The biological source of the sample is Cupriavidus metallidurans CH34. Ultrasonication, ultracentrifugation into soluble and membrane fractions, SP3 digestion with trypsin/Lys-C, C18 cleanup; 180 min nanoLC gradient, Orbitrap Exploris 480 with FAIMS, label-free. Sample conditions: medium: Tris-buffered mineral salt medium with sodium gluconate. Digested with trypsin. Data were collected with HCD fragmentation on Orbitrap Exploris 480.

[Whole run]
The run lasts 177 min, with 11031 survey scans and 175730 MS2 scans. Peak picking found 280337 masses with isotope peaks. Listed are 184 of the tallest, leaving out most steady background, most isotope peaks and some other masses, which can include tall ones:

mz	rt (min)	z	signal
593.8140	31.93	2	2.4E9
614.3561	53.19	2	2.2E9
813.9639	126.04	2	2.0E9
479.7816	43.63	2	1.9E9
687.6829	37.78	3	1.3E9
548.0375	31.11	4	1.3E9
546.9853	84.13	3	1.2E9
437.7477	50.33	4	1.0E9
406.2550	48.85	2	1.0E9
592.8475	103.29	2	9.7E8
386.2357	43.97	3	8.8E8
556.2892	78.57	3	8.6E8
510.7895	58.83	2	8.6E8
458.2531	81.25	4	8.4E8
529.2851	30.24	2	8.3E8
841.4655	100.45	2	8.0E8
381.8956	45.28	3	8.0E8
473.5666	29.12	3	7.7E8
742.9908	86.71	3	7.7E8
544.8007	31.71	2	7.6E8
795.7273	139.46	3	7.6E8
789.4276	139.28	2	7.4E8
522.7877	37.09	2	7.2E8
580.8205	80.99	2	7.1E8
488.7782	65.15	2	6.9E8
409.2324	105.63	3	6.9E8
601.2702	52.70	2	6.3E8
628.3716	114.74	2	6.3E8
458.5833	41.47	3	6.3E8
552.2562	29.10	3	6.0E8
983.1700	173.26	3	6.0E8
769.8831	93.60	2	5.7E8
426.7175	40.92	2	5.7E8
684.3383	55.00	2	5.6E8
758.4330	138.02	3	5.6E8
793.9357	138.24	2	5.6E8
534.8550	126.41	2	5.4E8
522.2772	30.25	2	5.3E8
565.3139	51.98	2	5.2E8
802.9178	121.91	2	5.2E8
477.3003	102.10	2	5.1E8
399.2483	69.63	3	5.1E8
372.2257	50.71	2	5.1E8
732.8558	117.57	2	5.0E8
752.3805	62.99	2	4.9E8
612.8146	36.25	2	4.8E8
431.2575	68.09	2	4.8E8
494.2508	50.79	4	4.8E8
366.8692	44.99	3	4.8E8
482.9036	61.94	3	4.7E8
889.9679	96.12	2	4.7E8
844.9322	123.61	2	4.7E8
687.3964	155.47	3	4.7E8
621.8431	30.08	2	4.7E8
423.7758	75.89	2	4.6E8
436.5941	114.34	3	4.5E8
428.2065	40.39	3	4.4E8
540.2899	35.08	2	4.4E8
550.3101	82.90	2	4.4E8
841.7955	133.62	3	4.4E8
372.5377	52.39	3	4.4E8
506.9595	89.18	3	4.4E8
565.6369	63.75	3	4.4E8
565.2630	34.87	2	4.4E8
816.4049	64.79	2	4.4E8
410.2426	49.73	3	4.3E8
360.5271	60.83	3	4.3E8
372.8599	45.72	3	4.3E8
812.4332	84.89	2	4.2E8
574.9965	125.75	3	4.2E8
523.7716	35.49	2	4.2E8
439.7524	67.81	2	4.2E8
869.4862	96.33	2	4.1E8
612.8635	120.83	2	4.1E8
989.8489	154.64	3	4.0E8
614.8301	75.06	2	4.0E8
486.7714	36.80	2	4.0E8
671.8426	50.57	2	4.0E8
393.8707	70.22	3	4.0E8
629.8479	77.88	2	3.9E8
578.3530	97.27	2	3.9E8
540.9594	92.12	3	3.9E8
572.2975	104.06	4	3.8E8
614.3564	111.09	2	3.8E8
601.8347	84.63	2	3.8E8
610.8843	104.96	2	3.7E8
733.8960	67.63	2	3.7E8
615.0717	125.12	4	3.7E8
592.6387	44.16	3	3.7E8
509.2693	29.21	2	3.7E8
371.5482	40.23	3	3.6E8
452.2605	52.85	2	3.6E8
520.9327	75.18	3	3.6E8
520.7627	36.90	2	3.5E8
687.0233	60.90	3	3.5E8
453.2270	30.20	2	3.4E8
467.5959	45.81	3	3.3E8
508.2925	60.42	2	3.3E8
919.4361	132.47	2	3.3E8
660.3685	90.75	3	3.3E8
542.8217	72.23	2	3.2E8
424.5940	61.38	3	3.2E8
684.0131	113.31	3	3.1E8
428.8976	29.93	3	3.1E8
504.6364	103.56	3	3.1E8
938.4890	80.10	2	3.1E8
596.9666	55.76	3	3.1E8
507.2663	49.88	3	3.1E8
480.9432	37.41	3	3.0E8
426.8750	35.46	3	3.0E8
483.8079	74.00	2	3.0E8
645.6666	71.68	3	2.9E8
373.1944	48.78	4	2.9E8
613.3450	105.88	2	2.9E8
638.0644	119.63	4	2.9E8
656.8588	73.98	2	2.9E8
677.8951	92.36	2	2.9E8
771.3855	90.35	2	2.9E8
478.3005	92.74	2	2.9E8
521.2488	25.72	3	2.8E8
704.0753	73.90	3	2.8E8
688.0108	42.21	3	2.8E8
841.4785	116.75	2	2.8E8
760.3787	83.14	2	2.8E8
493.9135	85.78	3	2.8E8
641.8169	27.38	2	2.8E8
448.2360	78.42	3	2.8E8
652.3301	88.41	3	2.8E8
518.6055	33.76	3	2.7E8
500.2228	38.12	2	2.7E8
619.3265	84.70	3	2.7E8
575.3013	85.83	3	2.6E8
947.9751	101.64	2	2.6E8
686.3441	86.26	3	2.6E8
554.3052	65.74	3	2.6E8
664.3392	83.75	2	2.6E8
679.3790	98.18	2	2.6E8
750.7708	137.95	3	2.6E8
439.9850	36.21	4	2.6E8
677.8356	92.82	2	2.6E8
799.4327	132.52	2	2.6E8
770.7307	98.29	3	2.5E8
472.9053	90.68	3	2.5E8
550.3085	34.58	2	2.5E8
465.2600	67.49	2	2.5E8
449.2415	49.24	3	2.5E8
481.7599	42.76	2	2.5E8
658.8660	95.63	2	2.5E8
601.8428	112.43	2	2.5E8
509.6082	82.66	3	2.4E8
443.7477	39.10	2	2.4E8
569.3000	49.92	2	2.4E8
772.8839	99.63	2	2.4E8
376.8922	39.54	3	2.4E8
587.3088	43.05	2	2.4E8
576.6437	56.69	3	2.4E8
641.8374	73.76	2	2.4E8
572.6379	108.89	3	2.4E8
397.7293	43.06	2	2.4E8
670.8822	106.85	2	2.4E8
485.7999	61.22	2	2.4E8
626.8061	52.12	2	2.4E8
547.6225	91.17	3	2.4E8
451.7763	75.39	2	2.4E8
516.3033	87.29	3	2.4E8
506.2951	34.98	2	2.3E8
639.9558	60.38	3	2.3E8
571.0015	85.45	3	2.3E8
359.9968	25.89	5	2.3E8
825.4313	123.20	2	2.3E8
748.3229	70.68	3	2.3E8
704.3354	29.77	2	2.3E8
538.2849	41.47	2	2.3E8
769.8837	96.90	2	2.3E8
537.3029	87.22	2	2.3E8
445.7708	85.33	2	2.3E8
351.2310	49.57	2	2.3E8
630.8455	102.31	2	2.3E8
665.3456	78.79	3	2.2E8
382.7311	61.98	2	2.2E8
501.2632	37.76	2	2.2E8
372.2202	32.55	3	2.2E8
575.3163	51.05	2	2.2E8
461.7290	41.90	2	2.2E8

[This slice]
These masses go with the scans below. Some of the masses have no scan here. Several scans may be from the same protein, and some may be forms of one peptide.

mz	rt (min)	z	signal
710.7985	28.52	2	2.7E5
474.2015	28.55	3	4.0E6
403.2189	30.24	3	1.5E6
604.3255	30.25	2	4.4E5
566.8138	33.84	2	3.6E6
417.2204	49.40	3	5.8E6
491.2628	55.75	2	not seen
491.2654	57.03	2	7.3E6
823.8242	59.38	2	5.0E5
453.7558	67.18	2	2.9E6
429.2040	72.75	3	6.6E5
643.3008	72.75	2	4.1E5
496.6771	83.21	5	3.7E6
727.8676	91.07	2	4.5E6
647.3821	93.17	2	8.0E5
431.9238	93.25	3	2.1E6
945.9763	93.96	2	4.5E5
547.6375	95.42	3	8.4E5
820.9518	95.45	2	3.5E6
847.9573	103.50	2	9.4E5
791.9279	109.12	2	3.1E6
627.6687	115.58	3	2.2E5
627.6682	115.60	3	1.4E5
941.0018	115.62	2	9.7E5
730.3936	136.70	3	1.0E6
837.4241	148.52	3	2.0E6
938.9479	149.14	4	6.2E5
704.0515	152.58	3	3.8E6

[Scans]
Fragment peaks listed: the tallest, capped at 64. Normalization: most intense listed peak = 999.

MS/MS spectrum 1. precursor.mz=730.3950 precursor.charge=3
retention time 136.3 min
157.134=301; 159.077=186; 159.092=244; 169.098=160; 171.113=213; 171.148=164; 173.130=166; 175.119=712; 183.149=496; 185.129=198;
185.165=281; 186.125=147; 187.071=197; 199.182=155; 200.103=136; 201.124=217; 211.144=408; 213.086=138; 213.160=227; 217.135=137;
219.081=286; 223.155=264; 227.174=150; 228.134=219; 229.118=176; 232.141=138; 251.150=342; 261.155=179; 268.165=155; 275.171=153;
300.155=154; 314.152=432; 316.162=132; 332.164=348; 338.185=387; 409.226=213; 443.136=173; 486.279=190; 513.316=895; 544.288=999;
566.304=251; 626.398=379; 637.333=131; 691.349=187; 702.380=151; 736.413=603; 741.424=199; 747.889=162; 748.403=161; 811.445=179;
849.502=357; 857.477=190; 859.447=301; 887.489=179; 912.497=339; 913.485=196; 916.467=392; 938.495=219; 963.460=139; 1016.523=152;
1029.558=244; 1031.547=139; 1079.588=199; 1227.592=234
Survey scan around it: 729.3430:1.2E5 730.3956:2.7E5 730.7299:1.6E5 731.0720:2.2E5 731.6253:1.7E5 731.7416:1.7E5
Putative peptide: HIPFALGLIDAEGNDLPLQR
Probability: 99%
Annotated peaks: 175.119 -> y1, 223.155 -> a2, 251.150 -> b2, 300.155 -> int IDA, 513.316 -> y4, 566.304 -> b5, 626.398 -> y5, 736.413 -> b7, 741.424 -> y6, 849.502 -> b8, 912.497 -> y8, 1227.592 -> y11

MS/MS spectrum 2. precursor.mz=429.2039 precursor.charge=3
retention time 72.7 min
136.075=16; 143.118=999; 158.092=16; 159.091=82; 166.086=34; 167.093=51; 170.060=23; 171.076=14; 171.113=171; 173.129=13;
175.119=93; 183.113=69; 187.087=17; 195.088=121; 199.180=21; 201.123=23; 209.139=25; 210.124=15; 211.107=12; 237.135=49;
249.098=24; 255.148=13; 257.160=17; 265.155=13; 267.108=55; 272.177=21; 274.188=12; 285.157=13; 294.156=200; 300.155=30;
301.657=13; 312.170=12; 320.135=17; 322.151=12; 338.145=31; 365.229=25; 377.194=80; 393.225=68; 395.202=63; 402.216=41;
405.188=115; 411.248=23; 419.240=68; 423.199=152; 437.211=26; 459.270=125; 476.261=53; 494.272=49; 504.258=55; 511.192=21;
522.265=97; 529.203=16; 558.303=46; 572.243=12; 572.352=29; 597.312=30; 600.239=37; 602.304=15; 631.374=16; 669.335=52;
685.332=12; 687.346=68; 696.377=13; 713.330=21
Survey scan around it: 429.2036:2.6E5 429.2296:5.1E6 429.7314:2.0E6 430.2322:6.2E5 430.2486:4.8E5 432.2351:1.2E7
Putative peptide: HEAVWEDPFR
Probability: 95%
Annotated peaks: 158.092 -> y1-NH3, 159.091 -> imm W, 175.119 -> y1, 210.124 -> y3 2+, 249.098 -> b2-H2O, 267.108 -> b2, 320.135 -> b3-H2O, 338.145 -> b3, 402.216 -> y3-NH3, 419.240 -> y3, 423.199 -> precursor-H2O 3+, 437.211 -> b4
Likely interfering peptide: EHFDALLGGAVR, 3+, precursor 428.90. Ions: 274.188 -> y2, 459.270 -> y5, 529.203 -> b4, 572.352 -> y6, 600.239 -> b5

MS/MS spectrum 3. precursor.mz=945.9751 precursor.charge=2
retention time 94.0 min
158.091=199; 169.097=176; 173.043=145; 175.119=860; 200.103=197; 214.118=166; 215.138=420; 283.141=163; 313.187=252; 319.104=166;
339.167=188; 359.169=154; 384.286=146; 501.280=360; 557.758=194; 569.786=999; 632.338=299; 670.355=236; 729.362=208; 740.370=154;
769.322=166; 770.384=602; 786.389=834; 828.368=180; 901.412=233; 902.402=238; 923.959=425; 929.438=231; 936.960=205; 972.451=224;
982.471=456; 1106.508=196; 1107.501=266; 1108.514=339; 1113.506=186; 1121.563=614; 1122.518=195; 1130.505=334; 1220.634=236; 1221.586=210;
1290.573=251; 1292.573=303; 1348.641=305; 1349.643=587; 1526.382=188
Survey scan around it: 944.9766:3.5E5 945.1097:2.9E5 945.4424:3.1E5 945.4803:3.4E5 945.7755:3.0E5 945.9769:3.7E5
Putative peptide: ITYFLDRPDVMTTYR
Probability: 90%
Annotated peaks: 158.091 -> y1-NH3, 175.119 -> y1, 215.138 -> b2, 569.786 -> y9 2+, 770.384 -> y6, 936.960 -> precursor-H2O 2+, 982.471 -> y8, 1121.563 -> b9, 1220.634 -> b10, 1349.643 -> y11-NH3

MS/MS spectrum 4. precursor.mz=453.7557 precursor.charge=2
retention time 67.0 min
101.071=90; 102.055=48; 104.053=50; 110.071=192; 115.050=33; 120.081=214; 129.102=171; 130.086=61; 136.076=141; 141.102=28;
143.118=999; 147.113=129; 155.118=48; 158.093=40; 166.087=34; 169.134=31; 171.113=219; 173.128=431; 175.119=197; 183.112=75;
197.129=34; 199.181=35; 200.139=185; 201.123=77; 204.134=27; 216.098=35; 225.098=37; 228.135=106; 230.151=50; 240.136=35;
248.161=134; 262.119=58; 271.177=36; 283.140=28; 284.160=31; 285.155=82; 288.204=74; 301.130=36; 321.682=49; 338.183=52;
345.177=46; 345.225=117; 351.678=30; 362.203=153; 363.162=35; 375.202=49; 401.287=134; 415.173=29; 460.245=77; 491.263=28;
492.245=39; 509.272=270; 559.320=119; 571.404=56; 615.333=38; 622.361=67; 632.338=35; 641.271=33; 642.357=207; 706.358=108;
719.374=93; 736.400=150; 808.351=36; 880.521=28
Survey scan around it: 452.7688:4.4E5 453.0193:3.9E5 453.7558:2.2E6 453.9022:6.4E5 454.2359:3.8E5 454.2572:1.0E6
Putative peptide: GLNIFNTK
Probability: 99%
Annotated peaks: 120.081 -> imm F, 129.102 -> y1-H2O, 130.086 -> y1-NH3, 143.118 -> a2, 147.113 -> y1, 171.113 -> b2, 200.139 -> int LN-CO, 216.098 -> int NT, 228.135 -> int LN, 230.151 -> y2-H2O, 248.161 -> y2, 262.119 -> int FN, 285.155 -> b3, 345.177 -> y3-NH3, 362.203 -> y3, 375.202 -> int NIF, 491.263 -> y4-H2O, 492.245 -> y4-NH3, 509.272 -> y4, 622.361 -> y5, 719.374 -> y6-NH3, 736.400 -> y6

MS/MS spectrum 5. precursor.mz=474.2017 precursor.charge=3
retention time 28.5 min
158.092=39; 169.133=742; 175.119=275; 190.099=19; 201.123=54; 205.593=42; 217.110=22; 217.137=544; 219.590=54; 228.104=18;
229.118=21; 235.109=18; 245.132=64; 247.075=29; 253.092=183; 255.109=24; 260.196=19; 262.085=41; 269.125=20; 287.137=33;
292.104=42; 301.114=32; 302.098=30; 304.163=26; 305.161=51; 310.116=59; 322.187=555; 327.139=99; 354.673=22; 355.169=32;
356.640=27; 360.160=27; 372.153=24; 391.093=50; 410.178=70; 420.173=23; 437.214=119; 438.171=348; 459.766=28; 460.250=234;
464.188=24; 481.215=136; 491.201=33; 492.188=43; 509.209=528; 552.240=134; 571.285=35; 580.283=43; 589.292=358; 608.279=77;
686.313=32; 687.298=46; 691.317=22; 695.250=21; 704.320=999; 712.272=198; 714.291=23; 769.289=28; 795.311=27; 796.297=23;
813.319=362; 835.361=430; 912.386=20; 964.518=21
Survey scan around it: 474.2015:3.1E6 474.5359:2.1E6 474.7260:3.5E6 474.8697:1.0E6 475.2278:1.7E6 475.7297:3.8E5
Putative peptide: HDGQAVTC[+57.0215]DDFR
Probability: 99%
Annotated peaks: 158.092 -> y1-NH3, 175.119 -> y1, 201.123 -> int VT, 219.590 -> b4 2+, 253.092 -> b2, 255.109 -> b5 2+, 262.085 -> int TC[+57.0215], 292.104 -> b3-H2O, 301.114 -> int DGQ, 305.161 -> y2-NH3, 310.116 -> b3, 322.187 -> y2, 355.169 -> b7 2+, 356.640 -> y5 2+, 372.153 -> int DGQA, 391.093 -> int C[+57.0215]DD, 410.178 -> a4, 437.214 -> y3, 438.171 -> b4, 481.215 -> a5, 491.201 -> b5-H2O, 492.188 -> b5-NH3, 509.209 -> b5, 552.240 -> y4, 580.283 -> a6, 608.279 -> b6, 691.317 -> b7-H2O, 695.250 -> y5-NH3, 712.272 -> y5, 795.311 -> y6-H2O, 796.297 -> y6-NH3, 813.319 -> y6, 912.386 -> y7
Likely interfering peptide: LMDEGVER, 2+, precursor 474.73. Ions: 245.132 -> b2, 304.163 -> y2, 360.160 -> b3, 460.250 -> y4, 589.292 -> y5, 704.320 -> y6, 835.361 -> y7

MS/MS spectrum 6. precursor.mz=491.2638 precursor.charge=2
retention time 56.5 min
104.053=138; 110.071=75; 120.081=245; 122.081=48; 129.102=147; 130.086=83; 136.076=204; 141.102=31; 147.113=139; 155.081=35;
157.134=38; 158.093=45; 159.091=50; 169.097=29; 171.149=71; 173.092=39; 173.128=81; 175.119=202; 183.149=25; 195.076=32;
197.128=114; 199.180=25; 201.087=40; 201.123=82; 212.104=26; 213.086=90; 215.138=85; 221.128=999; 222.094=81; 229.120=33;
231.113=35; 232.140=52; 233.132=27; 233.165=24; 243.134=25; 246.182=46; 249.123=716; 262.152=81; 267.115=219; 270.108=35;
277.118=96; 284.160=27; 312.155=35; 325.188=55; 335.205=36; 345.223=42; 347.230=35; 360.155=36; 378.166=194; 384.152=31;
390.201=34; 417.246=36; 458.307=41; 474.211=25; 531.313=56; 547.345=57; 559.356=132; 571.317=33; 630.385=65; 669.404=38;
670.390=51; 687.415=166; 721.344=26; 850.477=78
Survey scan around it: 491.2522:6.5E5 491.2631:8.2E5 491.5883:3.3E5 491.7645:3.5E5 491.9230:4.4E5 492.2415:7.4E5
Putative peptide: MYQTLLGR
Probability: 99%
Annotated peaks: 104.053 -> imm M, 136.076 -> imm Y, 158.093 -> y1-NH3, 175.119 -> y1, 232.140 -> y2, 267.115 -> a2, 335.205 -> y6-H2O 2+, 345.223 -> y3, 458.307 -> y4, 559.356 -> y5, 669.404 -> y6-H2O, 670.390 -> y6-NH3, 687.415 -> y6, 850.477 -> y7

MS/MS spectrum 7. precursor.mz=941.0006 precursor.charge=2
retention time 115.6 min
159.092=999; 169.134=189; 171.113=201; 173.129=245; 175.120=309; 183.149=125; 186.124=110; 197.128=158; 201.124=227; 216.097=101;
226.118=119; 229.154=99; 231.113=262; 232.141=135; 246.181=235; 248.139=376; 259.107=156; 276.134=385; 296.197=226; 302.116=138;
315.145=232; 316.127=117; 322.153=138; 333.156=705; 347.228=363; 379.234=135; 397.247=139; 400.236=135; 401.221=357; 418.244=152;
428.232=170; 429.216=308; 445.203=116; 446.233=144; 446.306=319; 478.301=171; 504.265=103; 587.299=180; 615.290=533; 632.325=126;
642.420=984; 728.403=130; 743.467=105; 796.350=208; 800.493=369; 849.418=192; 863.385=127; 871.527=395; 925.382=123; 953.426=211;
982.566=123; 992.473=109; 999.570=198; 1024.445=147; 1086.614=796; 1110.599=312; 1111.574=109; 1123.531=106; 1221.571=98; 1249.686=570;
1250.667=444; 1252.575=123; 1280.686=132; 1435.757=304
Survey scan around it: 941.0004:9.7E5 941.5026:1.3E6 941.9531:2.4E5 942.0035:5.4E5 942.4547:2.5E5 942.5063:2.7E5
Putative peptide: QFGLWYSQAGTPVVTVK
Probability: 99%
Annotated peaks: 159.092 -> imm W, 169.134 -> int PV-CO, 171.113 -> int GL, 173.129 -> int VT-CO, 197.128 -> int PV, 201.124 -> int VT, 216.097 -> int SQ, 229.154 -> y2-NH3, 246.181 -> y2, 248.139 -> a2, 259.107 -> b2-NH3, 276.134 -> b2, 296.197 -> int PVV, 315.145 -> b3-H2O, 316.127 -> b3-NH3, 333.156 -> b3, 347.228 -> y3, 397.247 -> int TPVV, 418.244 -> a4, 428.232 -> b4-H2O, 429.216 -> b4-NH3, 446.233 -> b4, 446.306 -> y4, 504.265 -> int FGLW, 615.290 -> b5-NH3, 632.325 -> b5, 642.420 -> y6, 743.467 -> y7, 800.493 -> y8, 871.527 -> y9, 982.566 -> y10-NH3, 992.473 -> b8-H2O, 999.570 -> y10, 1086.614 -> y11, 1221.571 -> b11-H2O, 1249.686 -> y12, 1435.757 -> y13

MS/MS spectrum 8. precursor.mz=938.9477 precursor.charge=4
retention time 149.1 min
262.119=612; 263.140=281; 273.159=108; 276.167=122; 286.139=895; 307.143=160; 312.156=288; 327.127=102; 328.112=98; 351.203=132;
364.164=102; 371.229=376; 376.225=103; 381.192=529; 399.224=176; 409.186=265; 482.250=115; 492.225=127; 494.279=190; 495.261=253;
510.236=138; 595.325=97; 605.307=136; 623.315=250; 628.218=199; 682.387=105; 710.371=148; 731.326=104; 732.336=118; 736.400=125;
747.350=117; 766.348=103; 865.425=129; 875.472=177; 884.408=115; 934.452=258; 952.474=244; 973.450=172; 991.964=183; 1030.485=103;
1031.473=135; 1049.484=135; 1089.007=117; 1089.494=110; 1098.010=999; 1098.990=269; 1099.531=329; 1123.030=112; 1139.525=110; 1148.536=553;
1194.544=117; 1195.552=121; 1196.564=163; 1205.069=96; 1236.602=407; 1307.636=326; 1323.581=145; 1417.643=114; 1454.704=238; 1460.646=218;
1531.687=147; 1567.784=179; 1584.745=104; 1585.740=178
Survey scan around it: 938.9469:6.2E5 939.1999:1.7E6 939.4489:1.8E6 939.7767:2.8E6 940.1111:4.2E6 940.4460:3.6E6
Putative peptide: YVLANAQTATDVDFANIESVVAHEYFHNWTGNR
Probability: 90%
Annotated peaks: 263.140 -> b2, 376.225 -> b3, 747.350 -> y6, 766.348 -> y12 2+, 865.425 -> y14 2+, 884.408 -> y7, 934.452 -> precursor-H2O 4+, 973.450 -> y16 2+, 1031.473 -> y8, 1148.536 -> b11, 1194.544 -> y9, 1195.552 -> y9 isotope, 1196.564 -> y9 2nd isotope, 1323.581 -> y10, 1460.646 -> y11, 1531.687 -> y12
Likely interfering peptide: GFGFITPDDGGADLFAHFSEIQGSGFK, 3+, precursor 939.78. Ions: 262.119 -> b3, 351.203 -> y3, 409.186 -> b4, 623.315 -> b6, 736.400 -> y7, 952.474 -> y9, 1236.602 -> y11, 1307.636 -> y12, 1454.704 -> y13, 1567.784 -> y14

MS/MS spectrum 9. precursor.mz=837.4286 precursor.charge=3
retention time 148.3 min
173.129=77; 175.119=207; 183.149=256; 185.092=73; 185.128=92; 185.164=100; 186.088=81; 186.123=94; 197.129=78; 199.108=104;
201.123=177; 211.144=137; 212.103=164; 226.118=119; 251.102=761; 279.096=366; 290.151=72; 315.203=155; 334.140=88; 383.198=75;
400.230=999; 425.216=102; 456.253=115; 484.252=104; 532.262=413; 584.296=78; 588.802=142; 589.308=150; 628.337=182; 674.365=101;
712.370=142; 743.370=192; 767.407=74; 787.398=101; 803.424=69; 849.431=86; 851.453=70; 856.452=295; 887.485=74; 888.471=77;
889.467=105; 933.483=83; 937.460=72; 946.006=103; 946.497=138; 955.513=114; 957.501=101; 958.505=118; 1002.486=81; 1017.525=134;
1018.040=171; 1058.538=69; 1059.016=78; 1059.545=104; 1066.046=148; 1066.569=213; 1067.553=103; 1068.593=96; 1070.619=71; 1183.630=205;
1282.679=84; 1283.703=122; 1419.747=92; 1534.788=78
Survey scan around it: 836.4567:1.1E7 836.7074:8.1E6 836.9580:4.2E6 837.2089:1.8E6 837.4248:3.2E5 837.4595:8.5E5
Putative peptide: DYTPPAFAIDHVDLVLDLDPQR
Probability: 90%
Annotated peaks: 175.119 -> y1, 185.128 -> int AI, 199.108 -> int TP, 226.118 -> int PQ, 251.102 -> a2, 279.096 -> b2, 383.198 -> y3-NH3, 400.230 -> y3, 484.252 -> int PPAFA, 628.337 -> y5, 743.370 -> y6, 851.453 -> y15-NH3 2+, 856.452 -> y7, 933.483 -> y16 2+, 955.513 -> y8, 1017.525 -> y18 2+, 1066.046 -> y19 2+, 1068.593 -> y9, 1183.630 -> y10, 1282.679 -> y11, 1419.747 -> y12, 1534.788 -> y13

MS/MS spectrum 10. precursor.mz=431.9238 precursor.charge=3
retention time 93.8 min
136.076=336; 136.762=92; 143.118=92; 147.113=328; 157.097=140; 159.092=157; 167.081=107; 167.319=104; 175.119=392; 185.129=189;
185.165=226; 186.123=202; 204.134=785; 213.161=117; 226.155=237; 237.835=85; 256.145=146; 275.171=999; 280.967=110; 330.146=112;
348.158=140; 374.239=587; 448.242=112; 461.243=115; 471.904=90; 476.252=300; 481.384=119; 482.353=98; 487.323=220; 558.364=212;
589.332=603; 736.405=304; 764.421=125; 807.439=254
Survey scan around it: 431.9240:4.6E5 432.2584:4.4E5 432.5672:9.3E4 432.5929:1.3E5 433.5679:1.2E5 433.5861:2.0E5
Putative peptide: KPSYLFALVAGK
Probability: 99%
Annotated peaks: 136.076 -> imm Y, 147.113 -> y1, 157.097 -> b3 2+, 185.129 -> int AL, 185.165 -> int LV-CO, 186.123 -> y2-H2O, 204.134 -> y2, 213.161 -> int LV, 226.155 -> b2, 275.171 -> y3, 330.146 -> int PSY-H2O, 348.158 -> int PSY, 374.239 -> y4, 461.243 -> int PSYL, 476.252 -> b4, 487.323 -> y5, 558.364 -> y6, 589.332 -> b5, 736.405 -> b6, 807.439 -> b7

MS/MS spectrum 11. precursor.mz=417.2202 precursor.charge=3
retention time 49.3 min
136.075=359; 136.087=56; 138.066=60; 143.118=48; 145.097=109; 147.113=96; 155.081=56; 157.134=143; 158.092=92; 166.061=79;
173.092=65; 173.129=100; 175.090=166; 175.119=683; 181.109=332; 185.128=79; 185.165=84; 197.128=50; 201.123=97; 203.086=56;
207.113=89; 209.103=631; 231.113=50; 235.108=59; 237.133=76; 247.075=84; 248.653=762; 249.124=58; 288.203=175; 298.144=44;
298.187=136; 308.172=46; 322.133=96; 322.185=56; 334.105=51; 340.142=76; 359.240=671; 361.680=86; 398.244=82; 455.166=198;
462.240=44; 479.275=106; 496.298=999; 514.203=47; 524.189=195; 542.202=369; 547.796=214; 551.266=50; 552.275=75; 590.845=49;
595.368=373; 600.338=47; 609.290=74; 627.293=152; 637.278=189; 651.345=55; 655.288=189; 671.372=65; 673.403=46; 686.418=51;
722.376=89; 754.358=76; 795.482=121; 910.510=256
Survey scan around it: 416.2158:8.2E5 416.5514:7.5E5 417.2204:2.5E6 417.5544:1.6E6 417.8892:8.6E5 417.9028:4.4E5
Putative peptide: HAMDSLVHAIR
Probability: 99%
Annotated peaks: 157.134 -> int AI-CO, 158.092 -> y1-NH3, 173.129 -> int SL-CO, 175.090 -> int AM-CO, 175.119 -> y1, 181.109 -> a2, 185.128 -> int AI, 201.123 -> int SL, 203.086 -> int AM, 209.103 -> b2, 237.133 -> int VH, 247.075 -> int MD, 248.653 -> y4 2+, 288.203 -> y2, 298.187 -> y5 2+, 308.172 -> int VHA, 322.133 -> b3-H2O, 322.185 -> int HAI, 334.105 -> int MDS, 340.142 -> b3, 359.240 -> y3, 398.244 -> y7 2+, 455.166 -> b4, 479.275 -> y4-NH3, 496.298 -> y4, 514.203 -> a5, 524.189 -> b5-H2O, 542.202 -> b5, 547.796 -> y10-H2O 2+, 595.368 -> y5, 627.293 -> a6, 637.278 -> b6-H2O, 655.288 -> b6, 754.358 -> b7, 795.482 -> y7, 910.510 -> y8

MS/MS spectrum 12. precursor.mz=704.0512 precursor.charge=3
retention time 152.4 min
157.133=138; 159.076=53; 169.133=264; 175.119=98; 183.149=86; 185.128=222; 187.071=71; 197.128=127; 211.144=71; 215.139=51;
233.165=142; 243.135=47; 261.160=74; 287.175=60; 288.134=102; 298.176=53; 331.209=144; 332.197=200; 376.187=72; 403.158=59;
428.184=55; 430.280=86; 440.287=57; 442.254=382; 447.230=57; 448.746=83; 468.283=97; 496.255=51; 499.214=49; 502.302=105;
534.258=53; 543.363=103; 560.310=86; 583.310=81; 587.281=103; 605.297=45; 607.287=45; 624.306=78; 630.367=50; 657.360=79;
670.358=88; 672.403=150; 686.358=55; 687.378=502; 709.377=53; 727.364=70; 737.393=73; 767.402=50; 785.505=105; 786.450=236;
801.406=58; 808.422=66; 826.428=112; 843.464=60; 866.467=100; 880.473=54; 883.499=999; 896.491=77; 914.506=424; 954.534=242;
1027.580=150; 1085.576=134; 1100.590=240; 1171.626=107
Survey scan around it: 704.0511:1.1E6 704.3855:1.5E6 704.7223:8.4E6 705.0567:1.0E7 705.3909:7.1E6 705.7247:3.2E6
Putative peptide: TGTADAPLVLAGEELELVGVR
Probability: 99%
Annotated peaks: 159.076 -> b2, 175.119 -> y1, 331.209 -> y3, 430.280 -> y4, 499.214 -> b6-H2O, 543.363 -> y5, 672.403 -> y6, 727.364 -> b8, 808.422 -> b9-H2O, 826.428 -> b9, 1100.590 -> y10, 1171.626 -> y11
Likely interfering peptide: IAFIDPLSGLMAPVGQNQLK, 3+, precursor 704.72. Ions: 185.128 -> b2, 332.197 -> b3, 502.302 -> y4, 560.310 -> b5, 657.360 -> b6, 687.378 -> y6, 786.450 -> y7, 883.499 -> y8, 954.534 -> y9, 1027.580 -> b10, 1085.576 -> y10

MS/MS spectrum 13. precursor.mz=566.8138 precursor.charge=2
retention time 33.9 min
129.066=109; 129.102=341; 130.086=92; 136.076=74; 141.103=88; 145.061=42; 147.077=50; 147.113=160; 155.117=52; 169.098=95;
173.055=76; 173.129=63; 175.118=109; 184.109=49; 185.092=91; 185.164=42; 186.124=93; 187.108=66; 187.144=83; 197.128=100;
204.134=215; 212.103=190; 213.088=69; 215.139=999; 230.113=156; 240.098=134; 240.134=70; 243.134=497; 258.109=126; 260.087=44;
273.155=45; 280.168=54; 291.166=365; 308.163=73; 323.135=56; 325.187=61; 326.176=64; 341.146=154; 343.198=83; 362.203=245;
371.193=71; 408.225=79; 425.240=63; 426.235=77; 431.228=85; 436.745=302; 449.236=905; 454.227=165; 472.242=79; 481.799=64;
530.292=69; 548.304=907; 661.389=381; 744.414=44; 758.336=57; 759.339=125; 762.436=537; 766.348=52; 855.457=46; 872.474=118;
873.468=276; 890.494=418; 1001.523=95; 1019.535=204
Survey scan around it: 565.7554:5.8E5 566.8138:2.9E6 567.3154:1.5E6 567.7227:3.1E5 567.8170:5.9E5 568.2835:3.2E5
Putative peptide: IEQTIVSASGK
Probability: 99%
Annotated peaks: 129.102 -> y1-H2O, 130.086 -> y1-NH3, 145.061 -> int SG, 147.113 -> y1, 186.124 -> y2-H2O, 187.108 -> y2-NH3, 204.134 -> y2, 212.103 -> int QT-H2O, 215.139 -> a2, 230.113 -> int QT, 240.098 -> int EQ-H2O, 243.134 -> b2, 258.109 -> int EQ, 273.155 -> y3-H2O, 291.166 -> y3, 343.198 -> a3, 362.203 -> y4, 371.193 -> b3, 431.228 -> y5-H2O, 436.745 -> y9-H2O 2+, 449.236 -> y5, 454.227 -> b4-H2O, 472.242 -> b4, 530.292 -> y6-H2O, 548.304 -> y6, 661.389 -> y7, 762.436 -> y8, 873.468 -> y9-NH3, 890.494 -> y9, 1001.523 -> y10-H2O, 1019.535 -> y10

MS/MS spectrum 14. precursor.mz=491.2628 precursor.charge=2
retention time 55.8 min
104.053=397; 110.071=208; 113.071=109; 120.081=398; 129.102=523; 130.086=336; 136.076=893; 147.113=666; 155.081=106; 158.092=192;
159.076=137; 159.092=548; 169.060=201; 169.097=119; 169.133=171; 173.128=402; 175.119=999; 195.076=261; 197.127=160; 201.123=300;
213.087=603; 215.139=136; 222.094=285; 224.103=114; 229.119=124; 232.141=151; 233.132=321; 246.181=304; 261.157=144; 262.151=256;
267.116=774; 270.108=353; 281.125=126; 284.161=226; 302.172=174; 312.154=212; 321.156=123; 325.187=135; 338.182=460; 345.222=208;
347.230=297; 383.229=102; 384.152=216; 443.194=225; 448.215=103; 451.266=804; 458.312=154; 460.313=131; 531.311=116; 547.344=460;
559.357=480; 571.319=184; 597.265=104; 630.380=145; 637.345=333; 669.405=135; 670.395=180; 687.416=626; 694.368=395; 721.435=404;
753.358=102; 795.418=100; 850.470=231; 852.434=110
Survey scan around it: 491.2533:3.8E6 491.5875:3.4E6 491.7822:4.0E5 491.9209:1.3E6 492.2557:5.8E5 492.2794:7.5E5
Same precursor as scan 6. Shared peaks include that scan's y1, y2, y3, y4, y5, y6 and y7.
Putative peptide: MYQTLLGR
Probability: 99%
Annotated peaks: 104.053 -> imm M, 136.076 -> imm Y, 158.092 -> y1-NH3, 175.119 -> y1, 232.141 -> y2, 267.116 -> a2, 345.222 -> y3, 458.312 -> y4, 559.357 -> y5, 669.405 -> y6-H2O, 670.395 -> y6-NH3, 687.416 -> y6, 850.470 -> y7

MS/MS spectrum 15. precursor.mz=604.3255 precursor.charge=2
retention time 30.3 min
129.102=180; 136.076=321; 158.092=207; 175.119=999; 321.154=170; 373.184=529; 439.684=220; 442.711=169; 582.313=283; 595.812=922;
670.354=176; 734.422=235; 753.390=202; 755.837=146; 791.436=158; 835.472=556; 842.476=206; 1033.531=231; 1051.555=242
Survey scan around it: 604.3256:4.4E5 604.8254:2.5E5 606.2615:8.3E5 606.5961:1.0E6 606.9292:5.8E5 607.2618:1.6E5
Putative peptide: RTDTPVTVYR
Probability: 99%
Annotated peaks: 136.076 -> imm Y, 158.092 -> y1-NH3, 175.119 -> y1, 321.154 -> y2-NH3, 373.184 -> b3, 595.812 -> precursor-NH3 2+, 670.354 -> b6, 734.422 -> y6, 753.390 -> b7-H2O, 835.472 -> y7, 1033.531 -> b9, 1051.555 -> y9

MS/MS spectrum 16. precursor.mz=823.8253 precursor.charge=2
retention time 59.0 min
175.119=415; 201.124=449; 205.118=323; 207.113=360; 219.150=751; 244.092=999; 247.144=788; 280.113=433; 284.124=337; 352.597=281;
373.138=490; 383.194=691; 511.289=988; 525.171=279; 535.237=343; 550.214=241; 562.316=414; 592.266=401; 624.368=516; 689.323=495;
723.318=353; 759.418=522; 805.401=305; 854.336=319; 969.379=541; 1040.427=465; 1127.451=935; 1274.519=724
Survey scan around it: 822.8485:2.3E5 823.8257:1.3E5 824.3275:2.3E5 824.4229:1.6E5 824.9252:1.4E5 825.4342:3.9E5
Putative peptide: DQEFSADMMGSESGR
Probability: 99%
Annotated peaks: 175.119 -> y1, 244.092 -> b2, 373.138 -> b3, 535.237 -> y5, 592.266 -> y6, 723.318 -> y7, 854.336 -> y8, 969.379 -> y9, 1040.427 -> y10, 1127.451 -> y11, 1274.519 -> y12

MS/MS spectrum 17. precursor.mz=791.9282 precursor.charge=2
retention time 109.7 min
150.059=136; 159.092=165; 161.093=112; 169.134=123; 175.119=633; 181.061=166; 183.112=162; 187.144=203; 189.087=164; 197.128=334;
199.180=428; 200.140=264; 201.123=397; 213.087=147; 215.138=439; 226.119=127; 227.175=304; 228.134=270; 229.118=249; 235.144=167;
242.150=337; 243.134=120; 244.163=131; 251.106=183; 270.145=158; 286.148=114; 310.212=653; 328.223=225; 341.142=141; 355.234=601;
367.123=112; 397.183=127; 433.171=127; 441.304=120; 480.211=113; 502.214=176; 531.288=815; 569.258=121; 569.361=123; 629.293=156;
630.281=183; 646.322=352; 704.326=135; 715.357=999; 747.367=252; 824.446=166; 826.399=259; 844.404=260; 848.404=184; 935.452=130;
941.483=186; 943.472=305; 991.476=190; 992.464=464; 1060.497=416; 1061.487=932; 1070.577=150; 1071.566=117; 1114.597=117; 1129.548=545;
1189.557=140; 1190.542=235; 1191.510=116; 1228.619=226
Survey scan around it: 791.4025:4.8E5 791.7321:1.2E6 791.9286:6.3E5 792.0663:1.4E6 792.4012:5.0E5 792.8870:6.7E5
Putative peptide: LLQVWVEPQDLDK
Probability: 95%
Annotated peaks: 159.092 -> imm W, 199.180 -> a2, 227.175 -> b2, 341.142 -> int PQD, 355.234 -> b3, 569.258 -> int PQDLD, 715.357 -> y6, 826.399 -> y7-H2O, 844.404 -> y7, 943.472 -> y8, 1129.548 -> y9, 1228.619 -> y10

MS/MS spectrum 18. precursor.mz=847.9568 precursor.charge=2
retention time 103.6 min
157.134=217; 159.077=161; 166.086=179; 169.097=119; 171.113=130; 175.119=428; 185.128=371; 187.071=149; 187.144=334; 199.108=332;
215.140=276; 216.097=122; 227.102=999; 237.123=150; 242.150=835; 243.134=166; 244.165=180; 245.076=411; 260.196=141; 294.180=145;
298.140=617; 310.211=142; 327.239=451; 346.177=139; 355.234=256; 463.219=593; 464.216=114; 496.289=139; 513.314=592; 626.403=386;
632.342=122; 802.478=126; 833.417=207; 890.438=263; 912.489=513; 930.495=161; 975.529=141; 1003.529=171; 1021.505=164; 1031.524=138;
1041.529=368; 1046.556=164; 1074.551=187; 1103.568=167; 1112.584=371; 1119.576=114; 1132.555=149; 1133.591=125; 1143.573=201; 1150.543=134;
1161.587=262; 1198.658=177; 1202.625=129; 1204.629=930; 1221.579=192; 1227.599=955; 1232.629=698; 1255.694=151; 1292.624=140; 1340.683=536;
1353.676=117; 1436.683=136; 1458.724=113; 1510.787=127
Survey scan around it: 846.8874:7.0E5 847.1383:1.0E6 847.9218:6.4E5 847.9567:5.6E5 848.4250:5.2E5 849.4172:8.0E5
Compared with scan 1, this peptide measures about 494.26 Da lighter. Recurring here: that scan's y1, y4, y5, y8 and y11. Shifted by that mass: that scan's b7 to 242.150 (b3 here), b8 to 355.234 (b4 here).
Putative peptide: ALGLIDAEGNDLPLQR
Probability: 99%
Annotated peaks: 157.134 -> a2, 175.119 -> y1, 185.128 -> b2, 242.150 -> b3, 327.239 -> a4, 355.234 -> b4, 496.289 -> y4-NH3, 513.314 -> y4, 626.403 -> y5, 912.489 -> y8, 1041.529 -> y9, 1227.599 -> y11, 1340.683 -> y12, 1510.787 -> y14

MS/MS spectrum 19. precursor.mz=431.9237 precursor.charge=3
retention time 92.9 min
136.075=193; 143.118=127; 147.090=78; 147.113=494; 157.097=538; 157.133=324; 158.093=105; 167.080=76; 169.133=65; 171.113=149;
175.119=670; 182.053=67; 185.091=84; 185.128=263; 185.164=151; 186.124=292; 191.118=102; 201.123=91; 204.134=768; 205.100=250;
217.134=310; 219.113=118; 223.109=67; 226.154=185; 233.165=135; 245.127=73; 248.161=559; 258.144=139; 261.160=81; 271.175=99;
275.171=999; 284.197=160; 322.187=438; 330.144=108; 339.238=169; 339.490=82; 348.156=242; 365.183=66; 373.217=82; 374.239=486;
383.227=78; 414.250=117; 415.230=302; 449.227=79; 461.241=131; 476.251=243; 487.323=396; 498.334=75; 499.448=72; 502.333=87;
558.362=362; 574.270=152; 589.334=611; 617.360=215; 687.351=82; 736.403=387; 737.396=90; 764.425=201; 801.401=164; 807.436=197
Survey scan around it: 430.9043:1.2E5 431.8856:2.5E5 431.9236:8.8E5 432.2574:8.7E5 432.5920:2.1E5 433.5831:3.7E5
Same precursor as scan 10. Shared peaks include scan 10's b6, b7, y1, y2, y3, y4, y5 and y6.
Putative peptide: KPSYLFALVAGK
Probability: 99%
Annotated peaks: 136.075 -> imm Y, 143.118 -> int VA-CO, 147.113 -> y1, 157.097 -> b3 2+, 157.133 -> int AL-CO, 167.080 -> int PS-H2O, 171.113 -> int VA, 185.091 -> int PS, 185.128 -> int AL, 186.124 -> y2-H2O, 191.118 -> int FA-CO, 204.134 -> y2, 219.113 -> int FA, 226.154 -> b2, 233.165 -> int LF-CO, 258.144 -> y3-NH3, 261.160 -> int LF, 275.171 -> y3, 284.197 -> int ALV, 330.144 -> int PSY-H2O, 348.156 -> int PSY, 374.239 -> y4, 461.241 -> int PSYL, 476.251 -> b4, 487.323 -> y5, 558.362 -> y6, 589.334 -> b5, 736.403 -> b6, 807.436 -> b7

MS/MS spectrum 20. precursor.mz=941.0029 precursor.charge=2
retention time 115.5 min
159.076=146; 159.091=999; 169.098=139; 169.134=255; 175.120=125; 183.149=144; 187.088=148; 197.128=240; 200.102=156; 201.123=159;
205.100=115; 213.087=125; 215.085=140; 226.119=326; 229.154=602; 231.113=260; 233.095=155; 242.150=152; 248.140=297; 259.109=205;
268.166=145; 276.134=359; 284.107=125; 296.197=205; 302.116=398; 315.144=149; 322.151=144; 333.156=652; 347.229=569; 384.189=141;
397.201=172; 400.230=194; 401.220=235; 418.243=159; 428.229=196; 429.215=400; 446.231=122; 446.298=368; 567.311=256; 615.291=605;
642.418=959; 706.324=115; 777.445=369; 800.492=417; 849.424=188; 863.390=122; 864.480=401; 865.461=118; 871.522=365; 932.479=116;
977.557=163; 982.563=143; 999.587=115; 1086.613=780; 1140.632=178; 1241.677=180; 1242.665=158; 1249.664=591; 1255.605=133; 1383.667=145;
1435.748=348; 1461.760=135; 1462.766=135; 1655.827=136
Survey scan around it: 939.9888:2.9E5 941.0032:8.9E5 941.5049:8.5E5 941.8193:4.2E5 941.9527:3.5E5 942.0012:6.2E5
The same precursor as scan 7 and at about the same time. Shared peaks include scan 7's y4, y6, y8, y9, y10, y11, y12 and y13.
Putative peptide: QFGLWYSQAGTPVVTVK
Probability: 99%
Annotated peaks: 159.076 -> int GT, 159.091 -> imm W, 169.134 -> int PV-CO, 197.128 -> int PV, 200.102 -> int QA, 201.123 -> int VT, 229.154 -> y2-NH3, 248.140 -> a2, 259.109 -> b2-NH3, 276.134 -> b2, 296.197 -> int PVV, 315.144 -> b3-H2O, 333.156 -> b3, 347.229 -> y3, 418.243 -> a4, 428.229 -> b4-H2O, 429.215 -> b4-NH3, 446.231 -> b4, 446.298 -> y4, 615.291 -> b5-NH3, 642.418 -> y6, 800.492 -> y8, 871.522 -> y9, 932.479 -> precursor-NH3 2+, 982.563 -> y10-NH3, 999.587 -> y10, 1086.613 -> y11, 1249.664 -> y12, 1435.748 -> y13

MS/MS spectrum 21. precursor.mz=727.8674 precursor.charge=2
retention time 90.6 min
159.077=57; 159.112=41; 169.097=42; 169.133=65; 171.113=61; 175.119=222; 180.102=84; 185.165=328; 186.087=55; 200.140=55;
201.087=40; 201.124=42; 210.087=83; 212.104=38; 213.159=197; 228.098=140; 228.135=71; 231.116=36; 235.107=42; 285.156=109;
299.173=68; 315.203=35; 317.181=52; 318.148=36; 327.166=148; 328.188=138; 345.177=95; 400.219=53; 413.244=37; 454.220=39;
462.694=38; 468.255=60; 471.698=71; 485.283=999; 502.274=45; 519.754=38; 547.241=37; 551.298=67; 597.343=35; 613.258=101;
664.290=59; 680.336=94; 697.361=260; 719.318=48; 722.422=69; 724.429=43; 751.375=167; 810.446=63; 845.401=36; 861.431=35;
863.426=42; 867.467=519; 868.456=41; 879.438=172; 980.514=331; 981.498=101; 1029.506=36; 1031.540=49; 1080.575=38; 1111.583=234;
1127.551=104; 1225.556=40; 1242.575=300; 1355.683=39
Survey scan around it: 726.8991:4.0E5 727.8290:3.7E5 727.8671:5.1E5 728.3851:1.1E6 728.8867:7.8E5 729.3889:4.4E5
Putative peptide: VLDFTQAEQTFR
Probability: 99%
Annotated peaks: 175.119 -> y1, 185.165 -> a2, 213.159 -> b2, 328.188 -> b3, 551.298 -> y4, 680.336 -> y5, 751.375 -> y6, 861.431 -> y7-H2O, 879.438 -> y7, 1127.551 -> y9, 1225.556 -> y10-NH3, 1242.575 -> y10, 1355.683 -> y11
Likely interfering peptide: ASSVMIGLPDPNVR, 2+, precursor 728.38. Ions: 159.077 -> b2, 345.177 -> b4, 485.283 -> y4, 697.361 -> y6, 810.446 -> y7, 867.467 -> y8

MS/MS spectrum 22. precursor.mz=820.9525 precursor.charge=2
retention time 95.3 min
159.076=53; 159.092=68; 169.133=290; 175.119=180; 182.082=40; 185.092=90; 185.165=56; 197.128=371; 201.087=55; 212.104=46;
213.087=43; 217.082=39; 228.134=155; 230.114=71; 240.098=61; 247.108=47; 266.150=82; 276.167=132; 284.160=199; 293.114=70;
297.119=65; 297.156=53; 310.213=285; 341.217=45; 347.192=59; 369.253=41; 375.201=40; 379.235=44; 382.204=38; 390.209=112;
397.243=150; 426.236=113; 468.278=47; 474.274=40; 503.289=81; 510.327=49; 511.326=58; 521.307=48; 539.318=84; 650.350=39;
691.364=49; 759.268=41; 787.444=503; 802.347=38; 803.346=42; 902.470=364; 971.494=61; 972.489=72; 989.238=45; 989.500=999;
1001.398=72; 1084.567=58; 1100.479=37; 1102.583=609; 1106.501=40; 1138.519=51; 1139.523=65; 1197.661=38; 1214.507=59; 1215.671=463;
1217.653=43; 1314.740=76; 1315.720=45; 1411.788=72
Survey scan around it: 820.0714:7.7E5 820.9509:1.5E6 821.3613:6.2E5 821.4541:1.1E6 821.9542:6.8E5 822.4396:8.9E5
Putative peptide: AASPVLLSN[+0.9840]GNLLSQR
Probability: 99%
Annotated peaks: 159.076 -> int AS, 169.133 -> int PV-CO, 175.119 -> y1, 185.092 -> int SP, 197.128 -> int PV, 212.104 -> b3-H2O, 228.134 -> int NL, 230.114 -> b3, 266.150 -> int SPV-H2O, 284.160 -> int SPV, 310.213 -> int PVL, 341.217 -> int NLL, 390.209 -> y3, 397.243 -> int SPVL, 426.236 -> b5, 503.289 -> y4, 510.327 -> int PVLLS, 511.326 -> a6, 521.307 -> b6-H2O, 539.318 -> b6, 787.444 -> y7, 902.470 -> y8, 971.494 -> y9-H2O, 972.489 -> y9-H2O isotope, 989.500 -> y9, 1084.567 -> y10-H2O, 1102.583 -> y10, 1197.661 -> y11-H2O, 1215.671 -> y11, 1314.740 -> y12, 1411.788 -> y13

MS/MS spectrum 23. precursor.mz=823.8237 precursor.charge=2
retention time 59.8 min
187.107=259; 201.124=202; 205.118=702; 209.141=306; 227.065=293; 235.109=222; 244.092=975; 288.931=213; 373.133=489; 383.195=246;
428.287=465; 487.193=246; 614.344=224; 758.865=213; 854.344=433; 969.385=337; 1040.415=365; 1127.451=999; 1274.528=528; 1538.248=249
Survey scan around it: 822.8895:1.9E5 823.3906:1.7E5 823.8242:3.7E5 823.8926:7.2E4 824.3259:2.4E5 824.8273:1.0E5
Same precursor as scan 16. Recurring here: that scan's b2, b3, y8, y9, y10, y11 and y12.
Putative peptide: DQEFSADMMGSESGR
Probability: 90%
Annotated peaks: 227.065 -> b2-NH3, 235.109 -> int FS, 244.092 -> b2, 373.133 -> b3, 854.344 -> y8, 969.385 -> y9, 1040.415 -> y10, 1127.451 -> y11, 1274.528 -> y12

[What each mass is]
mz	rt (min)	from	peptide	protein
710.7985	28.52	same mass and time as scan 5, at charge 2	HDGQAVTC[+57.0215]DDFR	pepN
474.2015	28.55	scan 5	HDGQAVTC[+57.0215]DDFR	pepN
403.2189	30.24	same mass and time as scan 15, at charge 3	RTDTPVTVYR	pepN
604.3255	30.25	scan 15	RTDTPVTVYR	pepN
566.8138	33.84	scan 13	IEQTIVSASGK	pepN
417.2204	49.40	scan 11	HAMDSLVHAIR	pepN
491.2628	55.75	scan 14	MYQTLLGR	pepN
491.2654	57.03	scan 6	MYQTLLGR	pepN
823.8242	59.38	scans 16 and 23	DQEFSADMMGSESGR	pepN
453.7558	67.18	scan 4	GLNIFNTK	pepN
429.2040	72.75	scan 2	HEAVWEDPFR	pepN
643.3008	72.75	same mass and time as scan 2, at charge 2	HEAVWEDPFR	pepN
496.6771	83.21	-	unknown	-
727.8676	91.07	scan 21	VLDFTQAEQTFR	pepN
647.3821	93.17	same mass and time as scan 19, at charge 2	KPSYLFALVAGK	pepN
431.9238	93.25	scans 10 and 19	KPSYLFALVAGK	pepN
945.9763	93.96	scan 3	ITYFLDRPDVMTTYR	pepN
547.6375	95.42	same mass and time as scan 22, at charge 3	AASPVLLSN[+0.9840]GNLLSQR	pepN
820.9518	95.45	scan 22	AASPVLLSN[+0.9840]GNLLSQR	pepN
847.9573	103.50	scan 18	ALGLIDAEGNDLPLQR	pepN
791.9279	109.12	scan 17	LLQVWVEPQDLDK	pepN
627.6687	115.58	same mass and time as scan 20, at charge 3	QFGLWYSQAGTPVVTVK	pepN
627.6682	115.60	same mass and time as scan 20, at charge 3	QFGLWYSQAGTPVVTVK	pepN
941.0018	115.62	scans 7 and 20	QFGLWYSQAGTPVVTVK	pepN
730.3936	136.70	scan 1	HIPFALGLIDAEGNDLPLQR	pepN
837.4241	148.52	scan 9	DYTPPAFAIDHVDLVLDLDPQR	pepN
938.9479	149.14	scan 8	YVLANAQTATDVDFANIESVVAHEYFHNWTGNR	pepN
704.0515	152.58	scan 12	TGTADAPLVLAGEELELVGVR	pepN

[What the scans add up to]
- Scans 1, 2, 3, 4, 5, 6, 7, 8, 9, 10, 11, 12, 13, 14, 15, 16, 17, 18, 19, 20, 21, 22 and 23: 19 peptides of Aminopeptidase N (pepN, Q1LQ14). These scans cover residues 3-12, 14-35, 47-67, 130-144, 152-167, 174-195, 199-209, 212-224, 227-237, 269-309, 329-343, 396-403, 417-428, 441-457, 493-512 and 524-535 of its 897 residues.